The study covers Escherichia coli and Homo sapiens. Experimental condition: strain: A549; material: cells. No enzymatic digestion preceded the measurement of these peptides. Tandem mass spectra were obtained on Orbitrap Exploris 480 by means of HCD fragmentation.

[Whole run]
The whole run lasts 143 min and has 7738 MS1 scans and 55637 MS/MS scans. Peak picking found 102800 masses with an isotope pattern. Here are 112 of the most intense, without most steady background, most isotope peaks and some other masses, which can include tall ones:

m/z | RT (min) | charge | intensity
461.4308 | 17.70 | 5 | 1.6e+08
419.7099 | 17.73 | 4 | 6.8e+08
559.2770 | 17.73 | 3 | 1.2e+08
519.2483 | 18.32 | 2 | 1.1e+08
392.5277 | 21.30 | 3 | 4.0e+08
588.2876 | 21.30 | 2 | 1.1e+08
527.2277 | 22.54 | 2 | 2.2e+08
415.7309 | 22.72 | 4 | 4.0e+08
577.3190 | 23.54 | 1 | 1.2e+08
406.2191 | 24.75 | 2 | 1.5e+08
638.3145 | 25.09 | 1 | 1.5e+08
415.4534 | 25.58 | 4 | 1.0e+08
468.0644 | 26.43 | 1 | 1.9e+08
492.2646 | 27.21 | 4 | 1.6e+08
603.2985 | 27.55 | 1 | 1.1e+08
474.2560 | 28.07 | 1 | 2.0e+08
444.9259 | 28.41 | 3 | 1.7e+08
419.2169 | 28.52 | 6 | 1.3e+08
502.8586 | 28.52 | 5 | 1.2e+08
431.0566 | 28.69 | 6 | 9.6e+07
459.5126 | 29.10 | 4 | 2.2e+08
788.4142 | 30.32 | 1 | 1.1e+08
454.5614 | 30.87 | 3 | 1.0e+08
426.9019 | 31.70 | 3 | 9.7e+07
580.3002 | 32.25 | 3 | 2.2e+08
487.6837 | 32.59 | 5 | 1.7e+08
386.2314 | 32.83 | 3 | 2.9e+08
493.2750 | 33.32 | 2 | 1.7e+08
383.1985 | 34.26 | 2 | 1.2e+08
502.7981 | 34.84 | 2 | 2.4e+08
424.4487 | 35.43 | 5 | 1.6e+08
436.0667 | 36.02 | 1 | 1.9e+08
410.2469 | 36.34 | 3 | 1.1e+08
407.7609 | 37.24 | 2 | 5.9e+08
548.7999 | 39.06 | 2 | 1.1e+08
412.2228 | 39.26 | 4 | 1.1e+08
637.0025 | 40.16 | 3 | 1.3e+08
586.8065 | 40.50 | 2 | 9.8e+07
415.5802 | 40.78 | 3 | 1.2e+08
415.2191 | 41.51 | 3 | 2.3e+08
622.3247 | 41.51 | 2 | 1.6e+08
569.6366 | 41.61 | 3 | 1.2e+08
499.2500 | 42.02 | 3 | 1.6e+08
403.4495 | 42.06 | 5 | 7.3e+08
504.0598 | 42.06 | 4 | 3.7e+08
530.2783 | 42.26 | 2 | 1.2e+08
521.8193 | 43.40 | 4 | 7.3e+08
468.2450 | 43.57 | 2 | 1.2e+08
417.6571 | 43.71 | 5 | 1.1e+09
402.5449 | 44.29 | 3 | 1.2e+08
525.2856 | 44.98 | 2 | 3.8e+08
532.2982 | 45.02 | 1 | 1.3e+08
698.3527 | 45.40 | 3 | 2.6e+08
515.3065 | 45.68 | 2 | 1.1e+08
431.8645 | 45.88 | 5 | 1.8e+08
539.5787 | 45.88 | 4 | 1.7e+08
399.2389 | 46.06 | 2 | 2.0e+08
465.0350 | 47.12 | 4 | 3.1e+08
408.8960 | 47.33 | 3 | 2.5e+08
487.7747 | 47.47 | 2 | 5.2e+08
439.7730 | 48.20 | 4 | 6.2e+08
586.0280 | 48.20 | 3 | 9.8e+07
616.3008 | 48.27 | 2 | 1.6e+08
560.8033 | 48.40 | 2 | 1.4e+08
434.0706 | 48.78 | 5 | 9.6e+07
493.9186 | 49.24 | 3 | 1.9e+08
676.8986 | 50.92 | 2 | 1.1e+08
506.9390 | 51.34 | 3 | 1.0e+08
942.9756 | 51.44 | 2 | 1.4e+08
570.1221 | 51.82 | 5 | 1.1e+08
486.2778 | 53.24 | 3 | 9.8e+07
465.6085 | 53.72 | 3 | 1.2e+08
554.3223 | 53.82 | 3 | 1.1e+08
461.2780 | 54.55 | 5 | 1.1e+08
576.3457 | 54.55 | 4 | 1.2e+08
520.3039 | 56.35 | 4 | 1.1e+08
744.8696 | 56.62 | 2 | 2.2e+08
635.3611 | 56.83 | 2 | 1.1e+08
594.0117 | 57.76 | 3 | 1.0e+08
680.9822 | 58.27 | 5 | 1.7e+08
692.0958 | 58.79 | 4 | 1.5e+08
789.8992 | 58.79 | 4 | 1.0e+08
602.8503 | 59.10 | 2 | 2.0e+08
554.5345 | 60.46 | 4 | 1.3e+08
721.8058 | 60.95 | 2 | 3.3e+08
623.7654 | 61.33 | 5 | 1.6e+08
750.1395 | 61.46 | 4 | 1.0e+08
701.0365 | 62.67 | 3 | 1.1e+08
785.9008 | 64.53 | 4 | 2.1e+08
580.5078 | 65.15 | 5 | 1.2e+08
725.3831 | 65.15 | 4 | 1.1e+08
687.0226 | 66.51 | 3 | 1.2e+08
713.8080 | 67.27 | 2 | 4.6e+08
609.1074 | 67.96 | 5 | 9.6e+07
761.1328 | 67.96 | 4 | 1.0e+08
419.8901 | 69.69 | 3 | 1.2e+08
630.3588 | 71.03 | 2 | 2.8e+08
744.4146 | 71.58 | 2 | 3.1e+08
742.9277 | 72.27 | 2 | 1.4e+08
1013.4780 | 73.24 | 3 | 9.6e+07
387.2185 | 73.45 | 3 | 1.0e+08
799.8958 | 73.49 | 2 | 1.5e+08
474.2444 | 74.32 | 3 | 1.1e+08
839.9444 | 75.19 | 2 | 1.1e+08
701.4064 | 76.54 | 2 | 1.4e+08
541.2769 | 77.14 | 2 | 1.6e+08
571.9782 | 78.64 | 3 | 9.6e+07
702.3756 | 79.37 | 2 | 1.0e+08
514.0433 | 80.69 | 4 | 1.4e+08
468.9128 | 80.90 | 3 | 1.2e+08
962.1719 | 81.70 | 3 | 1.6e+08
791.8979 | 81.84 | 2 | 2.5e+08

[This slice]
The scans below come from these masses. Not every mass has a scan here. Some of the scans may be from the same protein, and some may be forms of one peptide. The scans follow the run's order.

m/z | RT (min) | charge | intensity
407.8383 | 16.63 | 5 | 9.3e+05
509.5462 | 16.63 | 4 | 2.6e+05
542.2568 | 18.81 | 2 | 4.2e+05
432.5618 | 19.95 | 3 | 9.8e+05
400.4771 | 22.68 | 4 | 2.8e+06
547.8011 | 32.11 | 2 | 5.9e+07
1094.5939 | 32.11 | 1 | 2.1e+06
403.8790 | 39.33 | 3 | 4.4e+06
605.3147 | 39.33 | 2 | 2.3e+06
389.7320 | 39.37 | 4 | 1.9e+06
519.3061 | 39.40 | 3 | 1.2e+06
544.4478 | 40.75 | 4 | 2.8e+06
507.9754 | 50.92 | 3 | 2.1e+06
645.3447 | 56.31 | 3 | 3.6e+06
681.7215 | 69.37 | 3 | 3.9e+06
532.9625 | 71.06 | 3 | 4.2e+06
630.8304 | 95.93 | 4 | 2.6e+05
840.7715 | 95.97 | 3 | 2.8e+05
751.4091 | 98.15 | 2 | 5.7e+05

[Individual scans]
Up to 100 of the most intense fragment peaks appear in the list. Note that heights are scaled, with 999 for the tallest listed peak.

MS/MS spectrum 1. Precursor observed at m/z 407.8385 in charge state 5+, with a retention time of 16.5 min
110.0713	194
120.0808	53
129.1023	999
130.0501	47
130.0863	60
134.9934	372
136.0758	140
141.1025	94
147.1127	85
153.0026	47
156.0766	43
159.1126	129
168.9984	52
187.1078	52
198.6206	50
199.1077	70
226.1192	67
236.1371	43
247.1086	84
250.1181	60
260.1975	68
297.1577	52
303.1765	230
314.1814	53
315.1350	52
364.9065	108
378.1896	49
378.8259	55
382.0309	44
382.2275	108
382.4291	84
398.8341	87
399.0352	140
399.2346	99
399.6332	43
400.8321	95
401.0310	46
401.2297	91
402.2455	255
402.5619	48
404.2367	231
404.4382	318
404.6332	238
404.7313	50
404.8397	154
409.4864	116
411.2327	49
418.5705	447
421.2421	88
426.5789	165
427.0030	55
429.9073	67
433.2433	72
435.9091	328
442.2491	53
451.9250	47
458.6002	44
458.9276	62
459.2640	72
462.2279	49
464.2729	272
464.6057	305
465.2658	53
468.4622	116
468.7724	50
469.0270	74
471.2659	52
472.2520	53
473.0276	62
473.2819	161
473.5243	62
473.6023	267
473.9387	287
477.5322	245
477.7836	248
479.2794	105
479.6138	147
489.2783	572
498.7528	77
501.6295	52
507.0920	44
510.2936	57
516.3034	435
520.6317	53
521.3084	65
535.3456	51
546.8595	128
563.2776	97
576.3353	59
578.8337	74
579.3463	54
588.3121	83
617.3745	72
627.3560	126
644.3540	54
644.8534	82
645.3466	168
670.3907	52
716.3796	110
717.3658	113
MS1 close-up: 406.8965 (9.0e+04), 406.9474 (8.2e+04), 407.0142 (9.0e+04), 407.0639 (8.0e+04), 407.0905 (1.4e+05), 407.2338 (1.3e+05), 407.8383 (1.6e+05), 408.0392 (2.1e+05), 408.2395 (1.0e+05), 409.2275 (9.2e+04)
Assignment: ERGVQRRPPQTIKSVRQ
Conf.: high
From: GDP-D-glucose phosphorylase 1 (GDPGP1, Q6ZNW5)
Annotated peaks: y1-NH3 = 130.0501, y4-H2O++ = 236.1371, y2 = 303.1765, y16^5 = 382.0309, y3 = 402.2455, parent-H2O^5 = 404.2367, parent-NH3^5 = 404.4382, b7-NH3++ = 433.2433, b11+++ = 435.9091, y4-H2O = 471.2659, y4-NH3 = 472.2520, b12+++ = 473.6023, b12+++ isotope = 473.9387, y4 = 489.2783, b13+++ = 516.3034, y5 = 617.3745, b11-H2O++ = 644.3540, b11-NH3++ = 644.8534

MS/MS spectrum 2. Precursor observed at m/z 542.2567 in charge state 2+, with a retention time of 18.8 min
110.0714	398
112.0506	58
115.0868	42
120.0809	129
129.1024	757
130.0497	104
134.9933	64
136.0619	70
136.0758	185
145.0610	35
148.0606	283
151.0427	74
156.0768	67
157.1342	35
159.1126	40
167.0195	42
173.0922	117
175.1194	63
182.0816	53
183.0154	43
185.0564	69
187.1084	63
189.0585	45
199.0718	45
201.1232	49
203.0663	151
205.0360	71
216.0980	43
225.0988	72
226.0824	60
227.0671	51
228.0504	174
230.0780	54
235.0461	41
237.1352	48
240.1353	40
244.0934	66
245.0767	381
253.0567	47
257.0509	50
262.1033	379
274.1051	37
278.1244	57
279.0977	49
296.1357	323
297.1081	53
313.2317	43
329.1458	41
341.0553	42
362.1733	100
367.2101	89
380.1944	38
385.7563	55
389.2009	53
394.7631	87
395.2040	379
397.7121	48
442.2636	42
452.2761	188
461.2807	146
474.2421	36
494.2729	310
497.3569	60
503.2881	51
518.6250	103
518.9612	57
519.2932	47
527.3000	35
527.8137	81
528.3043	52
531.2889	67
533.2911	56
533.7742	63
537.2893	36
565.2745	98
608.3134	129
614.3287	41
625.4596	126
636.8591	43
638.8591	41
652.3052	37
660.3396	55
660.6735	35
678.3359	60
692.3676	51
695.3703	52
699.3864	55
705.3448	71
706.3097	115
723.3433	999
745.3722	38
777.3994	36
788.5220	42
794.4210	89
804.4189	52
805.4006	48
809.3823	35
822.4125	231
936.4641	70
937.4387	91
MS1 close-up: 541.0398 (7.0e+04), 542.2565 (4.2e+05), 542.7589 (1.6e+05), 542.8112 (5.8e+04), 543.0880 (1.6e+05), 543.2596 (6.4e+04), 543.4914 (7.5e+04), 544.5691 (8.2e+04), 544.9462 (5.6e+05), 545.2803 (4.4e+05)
Assignment: ASHVVNDVNE
Conf.: very high
From: Haloacid dehalogenase-like hydrolase domain-containing 5 (HDHD5, Q9BXW7)
Annotated peaks: Imm-H = 110.0714, y1-H2O = 130.0497, y1 = 148.0606, int. SH = 225.0988, int. ND = 230.0780, int. HV = 237.1352, y2-H2O = 244.0934, y2-NH3 = 245.0767, y2 = 262.1033, b3-H2O = 278.1244, b3 = 296.1357, int. VND = 329.1458, b7++ = 362.1733, a4 = 367.2101, b4 = 395.2040, b5 = 494.2729, b6 = 608.3134, b7-NH3 = 706.3097, b7 = 723.3433, a8 = 794.4210, b8 = 822.4125

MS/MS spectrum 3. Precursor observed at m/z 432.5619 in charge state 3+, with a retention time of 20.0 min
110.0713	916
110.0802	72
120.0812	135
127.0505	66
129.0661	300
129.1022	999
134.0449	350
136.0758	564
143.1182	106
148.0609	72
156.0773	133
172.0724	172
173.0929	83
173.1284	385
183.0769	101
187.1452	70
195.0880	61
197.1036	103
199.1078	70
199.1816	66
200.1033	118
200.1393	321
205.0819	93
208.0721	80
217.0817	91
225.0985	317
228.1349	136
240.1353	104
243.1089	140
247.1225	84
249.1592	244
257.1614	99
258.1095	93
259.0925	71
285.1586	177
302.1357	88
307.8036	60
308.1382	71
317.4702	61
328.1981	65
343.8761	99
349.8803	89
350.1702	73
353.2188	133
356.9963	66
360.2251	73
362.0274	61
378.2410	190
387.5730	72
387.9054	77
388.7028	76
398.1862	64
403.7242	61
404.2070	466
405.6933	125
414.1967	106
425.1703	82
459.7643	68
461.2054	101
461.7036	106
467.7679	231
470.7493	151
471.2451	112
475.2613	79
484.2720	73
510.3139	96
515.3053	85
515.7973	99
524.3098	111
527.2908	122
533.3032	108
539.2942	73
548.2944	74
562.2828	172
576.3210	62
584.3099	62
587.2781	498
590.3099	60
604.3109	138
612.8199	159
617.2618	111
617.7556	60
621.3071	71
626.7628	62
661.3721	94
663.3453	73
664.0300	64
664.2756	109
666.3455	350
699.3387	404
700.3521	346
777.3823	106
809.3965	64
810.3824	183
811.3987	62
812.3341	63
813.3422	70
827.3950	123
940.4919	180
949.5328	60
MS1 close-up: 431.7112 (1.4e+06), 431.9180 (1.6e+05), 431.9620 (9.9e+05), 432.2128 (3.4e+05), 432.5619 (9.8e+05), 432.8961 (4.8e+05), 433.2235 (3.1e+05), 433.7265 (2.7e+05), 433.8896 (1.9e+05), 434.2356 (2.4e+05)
Assignment: AGNILQHSKAQE
Conf.: very high
From: Haloacid dehalogenase-like hydrolase domain-containing 5 (HDHD5, Q9BXW7)
Annotated peaks: Imm-H = 110.0713, b2 = 129.0661, y1 = 148.0609, b3-H2O = 225.0985, b3 = 243.1089, y2-H2O = 258.1095, y2-NH3 = 259.0925, int. GNI = 285.1586, int. KAQ = 328.1981, y6++ = 350.1702, y7-NH3++ = 405.6933, y7++ = 414.1967, y8++ = 470.7493, b9++ = 475.2613, y9++ = 527.2908, y5 = 562.2828, y10++ = 584.3099, y11-NH3++ = 604.3109, y11++ = 612.8199, y6 = 699.3387, y7-H2O = 809.3965, y7-NH3 = 810.3824, y7 = 827.3950, y8 = 940.4919, b9 = 949.5328

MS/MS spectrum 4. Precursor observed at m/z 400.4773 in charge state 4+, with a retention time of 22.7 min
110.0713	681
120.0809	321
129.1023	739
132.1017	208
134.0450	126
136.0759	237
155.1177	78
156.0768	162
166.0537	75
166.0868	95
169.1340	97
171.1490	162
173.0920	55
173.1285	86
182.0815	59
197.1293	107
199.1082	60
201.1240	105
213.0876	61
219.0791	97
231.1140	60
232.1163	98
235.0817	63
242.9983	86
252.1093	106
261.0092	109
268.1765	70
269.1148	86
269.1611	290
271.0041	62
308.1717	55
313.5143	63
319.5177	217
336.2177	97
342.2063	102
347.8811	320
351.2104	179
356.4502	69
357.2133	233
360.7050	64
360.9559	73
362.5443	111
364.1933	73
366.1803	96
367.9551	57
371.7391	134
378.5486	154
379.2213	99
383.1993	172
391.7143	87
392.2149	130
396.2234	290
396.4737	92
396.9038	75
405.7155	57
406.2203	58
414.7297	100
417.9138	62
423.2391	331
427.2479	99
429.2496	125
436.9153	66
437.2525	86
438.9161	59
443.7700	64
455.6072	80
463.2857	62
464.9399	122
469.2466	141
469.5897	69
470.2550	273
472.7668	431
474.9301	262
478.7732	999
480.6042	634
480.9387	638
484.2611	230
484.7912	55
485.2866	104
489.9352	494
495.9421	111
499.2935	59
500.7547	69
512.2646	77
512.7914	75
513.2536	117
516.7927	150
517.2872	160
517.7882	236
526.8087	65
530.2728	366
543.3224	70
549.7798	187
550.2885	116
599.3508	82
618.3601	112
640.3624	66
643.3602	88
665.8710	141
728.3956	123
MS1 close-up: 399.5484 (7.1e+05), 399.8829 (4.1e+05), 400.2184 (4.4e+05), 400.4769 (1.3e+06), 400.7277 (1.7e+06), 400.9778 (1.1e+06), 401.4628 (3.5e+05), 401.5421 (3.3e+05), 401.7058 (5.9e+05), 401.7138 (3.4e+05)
Assignment: REKNRGSKLFNHL
Conf.: very high
From: Adenylyl cyclase-associated protein 1 (CAP1, Q01518)
Annotated peaks: Imm-H = 110.0713, Imm-F = 120.0809, y1 = 132.1017, y2 = 269.1611, b8+++ = 319.5177, b9+++ = 357.2133, y3-NH3 = 366.1803, y3 = 383.1993, parent-NH3++++ = 396.2234, parent-NH3++++ isotope = 396.4737, b7-H2O++ = 405.7155, b7-H2O++ isotope = 406.2203, b7++ = 414.7297, b8-NH3++ = 470.2550, b8++ = 478.7732, b12+++ = 489.9352, y4-H2O = 512.2646, b9-NH3++ = 526.8087, y4 = 530.2728, y5 = 643.3602, b11++ = 665.8710

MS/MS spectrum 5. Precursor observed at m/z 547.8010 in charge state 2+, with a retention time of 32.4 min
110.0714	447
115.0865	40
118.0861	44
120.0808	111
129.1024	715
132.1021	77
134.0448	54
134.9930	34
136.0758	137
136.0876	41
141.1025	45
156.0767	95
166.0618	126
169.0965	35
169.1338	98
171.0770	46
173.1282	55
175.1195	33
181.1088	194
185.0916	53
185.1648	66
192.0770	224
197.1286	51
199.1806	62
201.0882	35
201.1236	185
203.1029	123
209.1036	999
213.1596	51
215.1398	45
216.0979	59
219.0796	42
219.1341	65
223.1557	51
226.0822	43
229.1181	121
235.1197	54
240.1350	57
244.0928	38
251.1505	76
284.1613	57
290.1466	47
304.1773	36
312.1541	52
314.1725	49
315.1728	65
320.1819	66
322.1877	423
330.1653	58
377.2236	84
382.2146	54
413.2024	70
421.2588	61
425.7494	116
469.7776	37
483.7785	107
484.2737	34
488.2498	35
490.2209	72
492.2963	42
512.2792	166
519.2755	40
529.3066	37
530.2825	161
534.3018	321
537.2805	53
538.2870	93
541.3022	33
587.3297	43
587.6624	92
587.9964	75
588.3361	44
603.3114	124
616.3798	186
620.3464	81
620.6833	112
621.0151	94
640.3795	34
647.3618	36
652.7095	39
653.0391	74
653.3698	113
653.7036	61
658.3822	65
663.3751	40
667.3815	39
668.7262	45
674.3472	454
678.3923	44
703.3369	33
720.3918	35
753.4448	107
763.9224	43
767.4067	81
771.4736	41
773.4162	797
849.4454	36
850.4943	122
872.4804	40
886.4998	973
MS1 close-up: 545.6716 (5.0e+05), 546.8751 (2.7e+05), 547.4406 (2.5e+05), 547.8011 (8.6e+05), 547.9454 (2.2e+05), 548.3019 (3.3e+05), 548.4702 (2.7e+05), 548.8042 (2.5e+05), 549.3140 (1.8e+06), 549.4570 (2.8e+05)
Assignment: AHLVALAERD
Conf.: very high
From: Proteasome subunit alpha type-6 (PSMA6, P60900)
Annotated peaks: Imm-H = 110.0714, y1 = 134.0448, a2 = 181.1088, int. LV-CO = 185.1648, int. AE = 201.0882, b2 = 209.1036, int. LV = 213.1596, int. HL-CO = 223.1557, int. HL = 251.1505, y2 = 290.1466, b3-H2O = 304.1773, int. LAE = 314.1725, b3 = 322.1877, b4 = 421.2588, y4 = 490.2209, b5 = 492.2963, y9++ = 512.2792, y5 = 603.3114, y6 = 674.3472, y7 = 773.4162, y8 = 886.4998

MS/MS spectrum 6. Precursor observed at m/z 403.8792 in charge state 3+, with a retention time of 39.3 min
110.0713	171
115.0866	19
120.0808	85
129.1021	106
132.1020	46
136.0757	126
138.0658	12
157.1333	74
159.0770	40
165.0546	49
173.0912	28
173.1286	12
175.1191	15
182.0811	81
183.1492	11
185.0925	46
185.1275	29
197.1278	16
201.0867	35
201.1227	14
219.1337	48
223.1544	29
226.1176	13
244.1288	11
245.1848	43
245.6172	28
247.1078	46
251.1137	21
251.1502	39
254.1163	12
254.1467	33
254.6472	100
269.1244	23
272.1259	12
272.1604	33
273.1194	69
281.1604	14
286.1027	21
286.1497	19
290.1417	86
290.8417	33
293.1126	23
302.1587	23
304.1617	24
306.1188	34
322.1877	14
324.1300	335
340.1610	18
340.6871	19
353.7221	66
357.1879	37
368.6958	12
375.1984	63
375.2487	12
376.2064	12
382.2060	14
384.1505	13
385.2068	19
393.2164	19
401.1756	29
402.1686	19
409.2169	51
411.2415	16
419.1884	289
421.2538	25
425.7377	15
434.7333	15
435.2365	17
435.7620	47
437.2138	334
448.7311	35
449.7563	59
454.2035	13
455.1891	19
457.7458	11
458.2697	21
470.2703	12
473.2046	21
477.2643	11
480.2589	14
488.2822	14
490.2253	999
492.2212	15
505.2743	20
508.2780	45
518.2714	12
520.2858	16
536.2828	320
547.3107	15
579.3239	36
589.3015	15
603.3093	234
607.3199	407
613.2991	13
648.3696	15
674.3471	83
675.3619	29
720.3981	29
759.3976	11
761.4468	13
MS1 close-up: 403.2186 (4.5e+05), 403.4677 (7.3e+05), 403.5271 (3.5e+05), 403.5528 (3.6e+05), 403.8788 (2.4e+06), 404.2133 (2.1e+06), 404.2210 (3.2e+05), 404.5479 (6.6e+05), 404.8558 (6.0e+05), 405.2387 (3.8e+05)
Against scan 5, this peptide measures about 115.03 Da heavier. Recurring here: scan 5's y4, y5 and y6. Shifted by that mass: scan 5's b2 to 324.1300 (b3 here), b3 to 437.2138 (b4 here), b4 to 536.2828 (b5 here), b5 to 607.3199 (b6 here).
Assignment: DAHLVALAERD
Conf.: very high
From: Proteasome subunit alpha type-6 (PSMA6, P60900)
Annotated peaks: Imm-H = 110.0713, int. AL-CO = 157.1333, a2 = 159.0770, int. AE-CO = 173.0912, int. AL = 185.1275, int. AE = 201.0867, int. HL-CO = 223.1544, y4++ = 245.6172, int. HL = 251.1502, y2-NH3 = 273.1194, int. ER = 286.1497, y5++ = 302.1587, b6++ = 304.1617, b3-H2O = 306.1188, int. AHL = 322.1877, b3 = 324.1300, int. AER = 357.1879, int. ALAE = 385.2068, y3-H2O = 401.1756, a4 = 409.2169, y3 = 419.1884, int. AHLV = 421.2538, y8-NH3++ = 435.2365, b4 = 437.2138, int. LAER = 470.2703, y4 = 490.2253, b5-H2O = 518.2714, b5 = 536.2828, a6 = 579.3239, y5 = 603.3093, b6 = 607.3199, y6 = 674.3471, b7 = 720.3981

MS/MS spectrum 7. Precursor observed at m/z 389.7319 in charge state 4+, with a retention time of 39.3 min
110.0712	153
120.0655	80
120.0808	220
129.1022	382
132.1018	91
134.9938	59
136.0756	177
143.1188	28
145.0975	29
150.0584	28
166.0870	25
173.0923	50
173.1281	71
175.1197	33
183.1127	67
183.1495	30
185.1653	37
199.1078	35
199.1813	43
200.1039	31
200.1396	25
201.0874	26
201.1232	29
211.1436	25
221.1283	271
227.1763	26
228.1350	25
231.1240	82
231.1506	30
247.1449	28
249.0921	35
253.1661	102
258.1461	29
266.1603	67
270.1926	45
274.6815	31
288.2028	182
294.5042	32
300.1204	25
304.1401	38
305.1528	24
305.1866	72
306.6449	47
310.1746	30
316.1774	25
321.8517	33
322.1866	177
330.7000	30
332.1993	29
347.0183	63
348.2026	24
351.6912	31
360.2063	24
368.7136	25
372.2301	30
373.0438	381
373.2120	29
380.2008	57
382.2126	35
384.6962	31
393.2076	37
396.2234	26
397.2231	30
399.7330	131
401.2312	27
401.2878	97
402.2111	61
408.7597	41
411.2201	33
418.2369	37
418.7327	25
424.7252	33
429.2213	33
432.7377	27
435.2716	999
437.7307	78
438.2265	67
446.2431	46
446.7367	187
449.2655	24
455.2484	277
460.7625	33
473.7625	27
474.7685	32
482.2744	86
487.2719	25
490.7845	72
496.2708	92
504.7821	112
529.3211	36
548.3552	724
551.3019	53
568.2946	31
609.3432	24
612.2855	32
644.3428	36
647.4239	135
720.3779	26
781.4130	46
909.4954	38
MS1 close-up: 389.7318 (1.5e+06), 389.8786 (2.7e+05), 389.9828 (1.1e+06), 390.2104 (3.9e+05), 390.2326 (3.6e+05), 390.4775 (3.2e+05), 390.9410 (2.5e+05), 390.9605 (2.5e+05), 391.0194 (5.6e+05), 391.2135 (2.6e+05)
Assignment: KHNKTTAQVLIRF
Conf.: very high
From: Aldo-keto reductase family 1 member B1 (AKR1B1, P15121)
Annotated peaks: Imm-H = 110.0712, Imm-F = 120.0808, int. TA-CO = 145.0975, y1 = 166.0870, int. TA = 173.0923, int. LI-CO = 199.1813, int. AQ = 200.1039, int. QV-CO = 200.1396, int. LI = 227.1763, int. QV = 228.1350, b2 = 266.1603, int. IR = 270.1926, y4++ = 274.6815, y2 = 322.1866, b3 = 380.2008, b7-H2O++ = 382.2126, y3 = 435.2716, b8-H2O++ = 446.2431, b8-NH3++ = 446.7367, b8++ = 455.2484, b9-NH3++ = 496.2708, b9++ = 504.7821, y4 = 548.3552, b5 = 609.3432, y5 = 647.4239, b8 = 909.4954

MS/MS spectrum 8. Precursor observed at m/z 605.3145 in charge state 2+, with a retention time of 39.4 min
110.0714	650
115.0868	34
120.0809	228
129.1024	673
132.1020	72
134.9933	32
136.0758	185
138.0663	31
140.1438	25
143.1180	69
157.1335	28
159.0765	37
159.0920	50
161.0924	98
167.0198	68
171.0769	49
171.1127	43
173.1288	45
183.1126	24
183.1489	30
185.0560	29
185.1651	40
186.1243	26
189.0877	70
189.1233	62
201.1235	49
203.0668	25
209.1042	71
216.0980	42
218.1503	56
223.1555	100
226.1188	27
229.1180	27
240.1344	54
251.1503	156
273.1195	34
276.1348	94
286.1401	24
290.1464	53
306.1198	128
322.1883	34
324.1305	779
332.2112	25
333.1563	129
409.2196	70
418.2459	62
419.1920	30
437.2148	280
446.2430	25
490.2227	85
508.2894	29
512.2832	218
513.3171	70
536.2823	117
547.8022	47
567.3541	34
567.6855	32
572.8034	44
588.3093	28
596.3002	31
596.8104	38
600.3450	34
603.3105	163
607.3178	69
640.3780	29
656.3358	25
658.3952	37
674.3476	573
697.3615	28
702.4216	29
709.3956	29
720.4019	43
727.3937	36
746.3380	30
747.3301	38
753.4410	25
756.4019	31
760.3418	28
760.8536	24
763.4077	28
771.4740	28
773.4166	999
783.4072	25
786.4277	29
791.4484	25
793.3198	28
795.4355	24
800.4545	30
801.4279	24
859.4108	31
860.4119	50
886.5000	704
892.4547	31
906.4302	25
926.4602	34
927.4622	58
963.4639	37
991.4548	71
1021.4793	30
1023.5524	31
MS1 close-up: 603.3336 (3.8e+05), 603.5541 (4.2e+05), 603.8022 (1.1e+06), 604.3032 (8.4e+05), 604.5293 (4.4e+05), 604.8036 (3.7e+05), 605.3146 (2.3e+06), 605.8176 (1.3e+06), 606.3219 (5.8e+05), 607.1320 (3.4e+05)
The same neutral mass as scan 6, in a different charge state and at about the same time. The peaks in common include scan 6's b4, b5, b6, b7, y3, y4, y5 and y6.
Assignment: DAHLVALAERD
Conf.: very high
From: Proteasome subunit alpha type-6 (PSMA6, P60900)
Annotated peaks: Imm-H = 110.0714, int. VA-CO = 143.1180, a2 = 159.0765, int. VA = 171.1127, int. AH = 209.1042, int. HL-CO = 223.1555, int. HL = 251.1503, y2-NH3 = 273.1195, y2 = 290.1464, b3-H2O = 306.1198, int. AHL = 322.1883, b3 = 324.1305, a4 = 409.2196, y3 = 419.1920, b4 = 437.2148, y4 = 490.2227, a5 = 508.2894, y9++ = 512.2832, b5 = 536.2823, y10++ = 547.8022, y5 = 603.3105, b6 = 607.3178, y6-H2O = 656.3358, y6 = 674.3476, b7 = 720.4019, y7 = 773.4166, b8 = 791.4484, y8 = 886.5000, y9 = 1023.5524

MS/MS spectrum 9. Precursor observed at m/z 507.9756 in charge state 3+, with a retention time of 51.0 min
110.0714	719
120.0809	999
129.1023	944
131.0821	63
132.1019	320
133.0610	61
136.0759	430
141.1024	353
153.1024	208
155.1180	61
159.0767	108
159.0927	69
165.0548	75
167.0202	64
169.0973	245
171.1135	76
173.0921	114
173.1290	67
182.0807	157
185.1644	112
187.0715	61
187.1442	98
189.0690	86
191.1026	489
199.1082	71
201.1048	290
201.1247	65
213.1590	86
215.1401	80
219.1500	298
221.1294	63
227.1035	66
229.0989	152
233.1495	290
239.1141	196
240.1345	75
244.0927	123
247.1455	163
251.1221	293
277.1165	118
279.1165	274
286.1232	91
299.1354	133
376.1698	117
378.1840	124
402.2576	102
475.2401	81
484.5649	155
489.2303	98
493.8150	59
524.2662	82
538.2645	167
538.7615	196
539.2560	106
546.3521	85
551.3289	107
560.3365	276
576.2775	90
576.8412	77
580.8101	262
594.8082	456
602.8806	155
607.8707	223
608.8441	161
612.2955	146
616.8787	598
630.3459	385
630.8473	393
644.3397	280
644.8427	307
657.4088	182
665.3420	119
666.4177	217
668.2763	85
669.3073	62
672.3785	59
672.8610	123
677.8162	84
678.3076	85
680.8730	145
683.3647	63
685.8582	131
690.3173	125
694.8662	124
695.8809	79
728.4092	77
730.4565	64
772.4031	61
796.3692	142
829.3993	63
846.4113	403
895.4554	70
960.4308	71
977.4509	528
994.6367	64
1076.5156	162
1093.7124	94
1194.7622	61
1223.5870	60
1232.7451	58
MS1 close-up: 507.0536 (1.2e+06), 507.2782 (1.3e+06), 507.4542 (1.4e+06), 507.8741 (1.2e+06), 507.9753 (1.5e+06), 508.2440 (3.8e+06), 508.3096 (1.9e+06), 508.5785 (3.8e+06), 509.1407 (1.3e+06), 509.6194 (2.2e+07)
Assignment: HTGLKLERALLVTA
Conf.: low
From: Adenylyl cyclase-associated protein 1 (CAP1, Q01518), if the peptide is right
Annotated peaks: Imm-H = 110.0714, y2-H2O = 173.0921, y2 = 191.1026, b2 = 239.1141, b10-H2O++ = 551.3289, b10++ = 560.3365, b11-H2O++ = 607.8707, b11++ = 616.8787, b12-H2O++ = 657.4088, b12++ = 666.4177, b11 = 1232.7451
Looks chimeric with: APMFVMGVNHEKY [z=3] - b2 = 169.0973, y1 = 182.0807, y4 = 576.2775, y5 = 690.3173, y7 = 846.4113, y8 = 977.4509, y9 = 1076.5156, y10 = 1223.5870

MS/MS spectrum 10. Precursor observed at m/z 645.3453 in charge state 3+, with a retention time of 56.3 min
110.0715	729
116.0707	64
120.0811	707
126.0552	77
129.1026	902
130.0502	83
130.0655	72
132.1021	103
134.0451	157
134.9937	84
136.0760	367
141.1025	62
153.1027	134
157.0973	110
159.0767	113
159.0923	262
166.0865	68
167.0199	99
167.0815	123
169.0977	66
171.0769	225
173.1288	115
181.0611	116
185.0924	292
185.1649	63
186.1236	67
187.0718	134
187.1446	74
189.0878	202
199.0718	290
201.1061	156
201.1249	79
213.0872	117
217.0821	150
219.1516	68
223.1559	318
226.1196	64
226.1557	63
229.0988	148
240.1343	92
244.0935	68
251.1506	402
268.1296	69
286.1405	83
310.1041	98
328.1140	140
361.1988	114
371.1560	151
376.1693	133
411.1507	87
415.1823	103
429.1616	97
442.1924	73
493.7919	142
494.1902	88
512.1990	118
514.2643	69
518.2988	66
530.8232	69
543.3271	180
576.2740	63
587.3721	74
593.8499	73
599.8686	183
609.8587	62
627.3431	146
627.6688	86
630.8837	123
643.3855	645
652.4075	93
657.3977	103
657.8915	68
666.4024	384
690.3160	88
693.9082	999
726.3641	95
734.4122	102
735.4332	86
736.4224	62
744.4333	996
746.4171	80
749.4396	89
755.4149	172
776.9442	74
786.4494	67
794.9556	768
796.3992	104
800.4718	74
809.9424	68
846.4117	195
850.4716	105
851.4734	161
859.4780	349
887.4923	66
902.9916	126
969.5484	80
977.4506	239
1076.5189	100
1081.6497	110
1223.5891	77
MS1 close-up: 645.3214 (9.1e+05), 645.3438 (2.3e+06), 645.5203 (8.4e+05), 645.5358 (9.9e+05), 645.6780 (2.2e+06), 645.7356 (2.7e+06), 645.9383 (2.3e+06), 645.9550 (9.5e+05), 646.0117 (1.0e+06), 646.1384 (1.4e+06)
Assignment: ESETTTSLVLERSLNRV
Conf.: very high
From: Single-stranded DNA-binding protein, mitochondrial (SSBP1, Q04837)
Annotated peaks: a2 = 189.0878, b2-H2O = 199.0718, b2 = 217.0821, b3-H2O = 328.1140, b4-H2O = 429.1616, y8++ = 493.7919, y9++ = 543.3271, y10++ = 599.8686, y11++ = 643.3855, y12++ = 693.9082, y13-H2O++ = 735.4332, y14-NH3++ = 786.4494, y14++ = 794.9556, y15-H2O++ = 850.4716, y15++ = 859.4780, y16++ = 902.9916, y8-NH3 = 969.5484

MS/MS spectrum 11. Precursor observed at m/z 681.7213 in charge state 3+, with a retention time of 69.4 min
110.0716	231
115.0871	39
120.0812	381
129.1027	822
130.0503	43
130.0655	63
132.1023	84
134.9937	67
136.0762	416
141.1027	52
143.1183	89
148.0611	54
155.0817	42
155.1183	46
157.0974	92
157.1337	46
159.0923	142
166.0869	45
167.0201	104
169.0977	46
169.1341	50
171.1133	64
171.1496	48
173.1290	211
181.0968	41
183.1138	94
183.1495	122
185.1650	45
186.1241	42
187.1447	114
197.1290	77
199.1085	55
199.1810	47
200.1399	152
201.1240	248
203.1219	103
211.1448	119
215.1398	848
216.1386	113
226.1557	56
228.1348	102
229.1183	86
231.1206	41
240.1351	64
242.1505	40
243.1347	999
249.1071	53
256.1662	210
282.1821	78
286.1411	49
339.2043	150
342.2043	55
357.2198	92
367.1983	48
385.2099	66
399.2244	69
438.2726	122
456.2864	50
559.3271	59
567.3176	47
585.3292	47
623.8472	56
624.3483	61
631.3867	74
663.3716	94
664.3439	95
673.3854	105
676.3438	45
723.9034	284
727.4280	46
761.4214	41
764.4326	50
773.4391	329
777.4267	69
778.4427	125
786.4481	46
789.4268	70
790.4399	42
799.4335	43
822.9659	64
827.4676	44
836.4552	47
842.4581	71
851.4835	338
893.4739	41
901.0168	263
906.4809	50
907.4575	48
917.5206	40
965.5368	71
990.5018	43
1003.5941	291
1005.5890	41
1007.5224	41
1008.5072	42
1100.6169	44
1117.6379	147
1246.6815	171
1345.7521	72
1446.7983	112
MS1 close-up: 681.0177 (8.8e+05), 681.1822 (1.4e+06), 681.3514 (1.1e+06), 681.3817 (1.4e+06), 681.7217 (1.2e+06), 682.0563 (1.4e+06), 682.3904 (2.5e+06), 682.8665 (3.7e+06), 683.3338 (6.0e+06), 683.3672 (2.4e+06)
Assignment: IEVGVVTVENPKFRILTE
Conf.: very high
From: Proteasome subunit alpha type-6 (PSMA6, P60900)
Annotated peaks: Imm-F = 120.0812, int. VG-CO = 129.1027, y1-H2O = 130.0503, y1 = 148.0611, int. VG = 157.0974, int. VT-CO = 173.1290, int. VT-H2O = 183.1138, int. VT = 201.1240, a2 = 215.1398, int. PK = 226.1557, int. EV = 229.1183, b2 = 243.1347, y2 = 249.1071, int. VGV = 256.1662, int. EVG = 286.1411, b3 = 342.2043, int. EVGV = 385.2099, b4 = 399.2244, y9++ = 559.3271, y10++ = 623.8472, b12-H2O++ = 624.3483, y5 = 631.3867, y11++ = 673.3854, y12++ = 723.9034, y6-NH3 = 761.4214, y13-H2O++ = 764.4326, y13++ = 773.4391, y6 = 778.4427, y14++ = 822.9659, y15++ = 851.4835, y16++ = 901.0168, y17++ = 965.5368, y8 = 1003.5941, y9-NH3 = 1100.6169, y9 = 1117.6379, y10 = 1246.6815, y11 = 1345.7521, y12 = 1446.7983

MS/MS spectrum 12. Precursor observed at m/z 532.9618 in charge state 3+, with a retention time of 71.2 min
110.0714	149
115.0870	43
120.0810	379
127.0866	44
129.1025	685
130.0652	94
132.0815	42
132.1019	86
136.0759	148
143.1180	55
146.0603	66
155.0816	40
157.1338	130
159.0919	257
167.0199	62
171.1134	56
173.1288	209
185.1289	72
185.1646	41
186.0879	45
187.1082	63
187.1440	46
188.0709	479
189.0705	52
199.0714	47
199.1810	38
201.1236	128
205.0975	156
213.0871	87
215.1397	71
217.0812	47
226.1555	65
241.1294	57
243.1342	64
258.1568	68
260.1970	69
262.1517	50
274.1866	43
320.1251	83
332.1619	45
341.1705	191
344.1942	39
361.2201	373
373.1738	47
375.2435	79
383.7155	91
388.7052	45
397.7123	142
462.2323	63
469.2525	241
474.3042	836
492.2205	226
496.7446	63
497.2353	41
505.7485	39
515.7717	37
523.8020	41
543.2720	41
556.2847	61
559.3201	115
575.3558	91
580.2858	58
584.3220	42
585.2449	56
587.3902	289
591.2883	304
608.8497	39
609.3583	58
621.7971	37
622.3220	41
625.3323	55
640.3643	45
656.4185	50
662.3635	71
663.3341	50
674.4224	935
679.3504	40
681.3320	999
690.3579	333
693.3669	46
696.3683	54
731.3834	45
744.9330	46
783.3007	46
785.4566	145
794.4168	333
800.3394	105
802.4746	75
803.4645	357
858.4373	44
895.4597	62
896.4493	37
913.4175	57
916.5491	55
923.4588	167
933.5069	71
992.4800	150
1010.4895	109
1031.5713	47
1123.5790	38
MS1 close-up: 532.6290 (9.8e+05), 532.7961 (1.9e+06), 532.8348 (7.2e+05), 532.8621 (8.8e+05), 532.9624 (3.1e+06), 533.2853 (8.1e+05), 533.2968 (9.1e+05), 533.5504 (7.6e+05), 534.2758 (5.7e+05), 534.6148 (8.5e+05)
Assignment: TRGPGPDLESLISRV
Conf.: very high
From: GDP-D-glucose phosphorylase 1 (GDPGP1, Q6ZNW5)
Annotated peaks: int. GP-CO = 127.0866, int. GP = 155.0816, int. SL-CO = 173.1288, int. ES-H2O = 199.0714, int. SL = 201.1236, int. PD = 213.0871, int. LE-CO = 215.1397, int. ES = 217.0812, b2-NH3 = 241.1294, int. LE = 243.1342, b2 = 258.1568, y2 = 274.1866, b7-H2O++ = 332.1619, b7++ = 341.1705, y3-NH3 = 344.1942, y3 = 361.2201, b8-H2O++ = 388.7052, b8++ = 397.7123, b9++ = 462.2323, b5 = 469.2525, y4 = 474.3042, b10-H2O++ = 496.7446, b10-NH3++ = 497.2353, b10++ = 505.7485, y11-H2O++ = 584.3220, y5 = 587.3902, y6 = 674.4224, b7 = 681.3320, y7-H2O = 785.4566, b8 = 794.4168, y7 = 803.4645, a9 = 895.4597, y8 = 916.5491, b9 = 923.4588, b10-H2O = 992.4800, b10 = 1010.4895, y9 = 1031.5713, b11 = 1123.5790

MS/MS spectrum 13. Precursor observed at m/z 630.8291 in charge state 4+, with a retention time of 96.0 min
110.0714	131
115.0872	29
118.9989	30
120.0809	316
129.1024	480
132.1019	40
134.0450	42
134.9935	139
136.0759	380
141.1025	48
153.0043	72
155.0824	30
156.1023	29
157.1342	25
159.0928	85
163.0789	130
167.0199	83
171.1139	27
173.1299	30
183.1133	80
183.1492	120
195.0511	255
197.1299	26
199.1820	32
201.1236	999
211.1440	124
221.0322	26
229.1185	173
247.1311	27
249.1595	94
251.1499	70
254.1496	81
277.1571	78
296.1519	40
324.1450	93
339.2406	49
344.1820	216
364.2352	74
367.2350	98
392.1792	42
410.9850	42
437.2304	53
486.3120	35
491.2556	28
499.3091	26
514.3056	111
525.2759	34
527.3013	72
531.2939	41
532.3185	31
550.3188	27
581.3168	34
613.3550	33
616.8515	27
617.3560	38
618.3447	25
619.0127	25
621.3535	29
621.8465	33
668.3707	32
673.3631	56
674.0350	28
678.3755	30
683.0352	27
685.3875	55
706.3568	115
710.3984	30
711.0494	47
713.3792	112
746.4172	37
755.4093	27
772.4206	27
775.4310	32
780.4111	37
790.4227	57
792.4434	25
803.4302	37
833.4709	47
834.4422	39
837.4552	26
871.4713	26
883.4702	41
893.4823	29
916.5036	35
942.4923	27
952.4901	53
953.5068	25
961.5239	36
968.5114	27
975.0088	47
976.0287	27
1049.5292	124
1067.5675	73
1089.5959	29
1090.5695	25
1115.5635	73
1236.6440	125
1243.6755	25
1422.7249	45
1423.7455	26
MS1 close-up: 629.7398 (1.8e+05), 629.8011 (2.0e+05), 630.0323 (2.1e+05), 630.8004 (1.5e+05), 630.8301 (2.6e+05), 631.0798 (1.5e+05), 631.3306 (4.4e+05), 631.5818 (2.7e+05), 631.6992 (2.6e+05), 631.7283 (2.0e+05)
Assignment: DLYLIHWPTGFKPGKEFFPLD
Conf.: very high
From: Aldo-keto reductase family 1 member B1 (AKR1B1, P15121)
Annotated peaks: Imm-H = 110.0714, Imm-F = 120.0809, y1 = 134.0450, Imm-Y = 136.0759, Imm-W = 159.0928, a2 = 201.1236, b2 = 229.1185, y2 = 247.1311, y3 = 344.1820, int. LIH = 364.2352, b3 = 392.1792, int. IHW = 437.2304, y4 = 491.2556, y9++ = 525.2759, int. YLIH = 527.3013, int. PTGFK = 531.2939, b5 = 618.3447, int. PGKEFF = 706.3568, b6 = 755.4093, y14++ = 790.4227, y8 = 952.4901, y9 = 1049.5292

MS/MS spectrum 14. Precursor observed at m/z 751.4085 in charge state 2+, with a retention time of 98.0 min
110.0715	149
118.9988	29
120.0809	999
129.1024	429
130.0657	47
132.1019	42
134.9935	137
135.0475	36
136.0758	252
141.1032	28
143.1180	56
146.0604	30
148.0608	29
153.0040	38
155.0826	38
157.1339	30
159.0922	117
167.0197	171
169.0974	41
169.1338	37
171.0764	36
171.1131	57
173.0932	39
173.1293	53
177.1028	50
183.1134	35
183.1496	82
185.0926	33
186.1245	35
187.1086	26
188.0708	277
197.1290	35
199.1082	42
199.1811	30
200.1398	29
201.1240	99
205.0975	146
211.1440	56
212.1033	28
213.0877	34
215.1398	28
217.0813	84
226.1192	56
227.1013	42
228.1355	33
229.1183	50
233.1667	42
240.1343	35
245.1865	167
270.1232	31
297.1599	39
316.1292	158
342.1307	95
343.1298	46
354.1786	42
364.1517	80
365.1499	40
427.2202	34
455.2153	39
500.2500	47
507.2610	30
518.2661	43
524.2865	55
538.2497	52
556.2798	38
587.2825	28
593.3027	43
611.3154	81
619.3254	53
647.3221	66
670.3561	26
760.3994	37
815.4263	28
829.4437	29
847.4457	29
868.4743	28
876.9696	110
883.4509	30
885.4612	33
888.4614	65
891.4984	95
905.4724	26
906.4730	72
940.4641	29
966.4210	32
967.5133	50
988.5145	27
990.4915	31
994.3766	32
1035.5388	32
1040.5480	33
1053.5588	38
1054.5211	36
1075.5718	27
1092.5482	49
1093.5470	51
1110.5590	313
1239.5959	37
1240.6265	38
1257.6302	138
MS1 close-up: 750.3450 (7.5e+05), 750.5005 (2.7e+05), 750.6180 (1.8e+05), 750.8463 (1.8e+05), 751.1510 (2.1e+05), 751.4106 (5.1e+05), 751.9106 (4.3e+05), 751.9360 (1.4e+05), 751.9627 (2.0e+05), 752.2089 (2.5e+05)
Assignment: AVGPAQSPPTFGFLL
Conf.: high
From: Haloacid dehalogenase-like hydrolase domain-containing 5 (HDHD5, Q9BXW7)
Annotated peaks: Imm-F = 120.0809, y1 = 132.1019, a2 = 143.1180, b2 = 171.1131, a3 = 200.1398, int. GPA = 226.1192, b3 = 228.1355, y2 = 245.1865, int. GPAQ = 354.1786, int. PPTFG = 500.2500, b6-NH3 = 507.2610, b6 = 524.2865, b7-H2O = 593.3027, b7 = 611.3154, int. PPTFGF = 647.3221, b10-H2O = 888.4614, y8 = 891.4984, b10 = 906.4730, b12-H2O = 1092.5482, b12-H2O isotope = 1093.5470, b12 = 1110.5590, b13 = 1257.6302

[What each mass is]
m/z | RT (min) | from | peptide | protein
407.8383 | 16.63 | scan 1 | ERGVQRRPPQTIKSVRQ | GDPGP1
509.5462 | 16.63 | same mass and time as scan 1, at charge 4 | ERGVQRRPPQTIKSVRQ | GDPGP1
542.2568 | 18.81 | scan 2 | ASHVVNDVNE | HDHD5
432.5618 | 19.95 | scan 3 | AGNILQHSKAQE | HDHD5
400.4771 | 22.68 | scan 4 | REKNRGSKLFNHL | CAP1
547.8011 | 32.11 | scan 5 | AHLVALAERD | PSMA6
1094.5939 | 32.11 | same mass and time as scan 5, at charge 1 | AHLVALAERD | PSMA6
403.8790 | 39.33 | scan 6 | DAHLVALAERD | PSMA6
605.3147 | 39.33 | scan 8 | DAHLVALAERD | PSMA6
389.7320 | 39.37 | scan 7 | KHNKTTAQVLIRF | AKR1B1
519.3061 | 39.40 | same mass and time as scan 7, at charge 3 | KHNKTTAQVLIRF | AKR1B1
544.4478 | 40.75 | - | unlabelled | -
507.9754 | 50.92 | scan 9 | HTGLKLERALLVTA (uncertain) | CAP1, if the peptide is right
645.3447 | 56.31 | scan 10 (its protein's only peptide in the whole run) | ESETTTSLVLERSLNRV | SSBP1 (rests on one peptide)
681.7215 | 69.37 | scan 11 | IEVGVVTVENPKFRILTE | PSMA6
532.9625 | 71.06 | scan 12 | TRGPGPDLESLISRV | GDPGP1
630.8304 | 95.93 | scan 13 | DLYLIHWPTGFKPGKEFFPLD | AKR1B1
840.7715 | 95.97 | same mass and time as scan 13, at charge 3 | DLYLIHWPTGFKPGKEFFPLD | AKR1B1
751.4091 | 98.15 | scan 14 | AVGPAQSPPTFGFLL | HDHD5

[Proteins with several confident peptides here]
- Scans 1 and 12: 2 peptides of GDP-D-glucose phosphorylase 1 (GDPGP1, Q6ZNW5). These scans cover residues 101-117 and 259-273 of its 385 residues.
- Scans 2, 3 and 14: 3 peptides of Haloacid dehalogenase-like hydrolase domain-containing 5 (HDHD5, Q9BXW7). These scans cover residues 37-51, 91-102 and 400-409 of its 423 residues.
- Scans 5, 6, 8 and 11: 3 peptides of Proteasome subunit alpha type-6 (PSMA6, P60900). These scans cover residues 215-232 and 236-246 of its 246 residues.
- Scans 7 and 13: 2 peptides of Aldo-keto reductase family 1 member B1 (AKR1B1, P15121). These scans cover residues 106-126 and 240-252 of its 316 residues.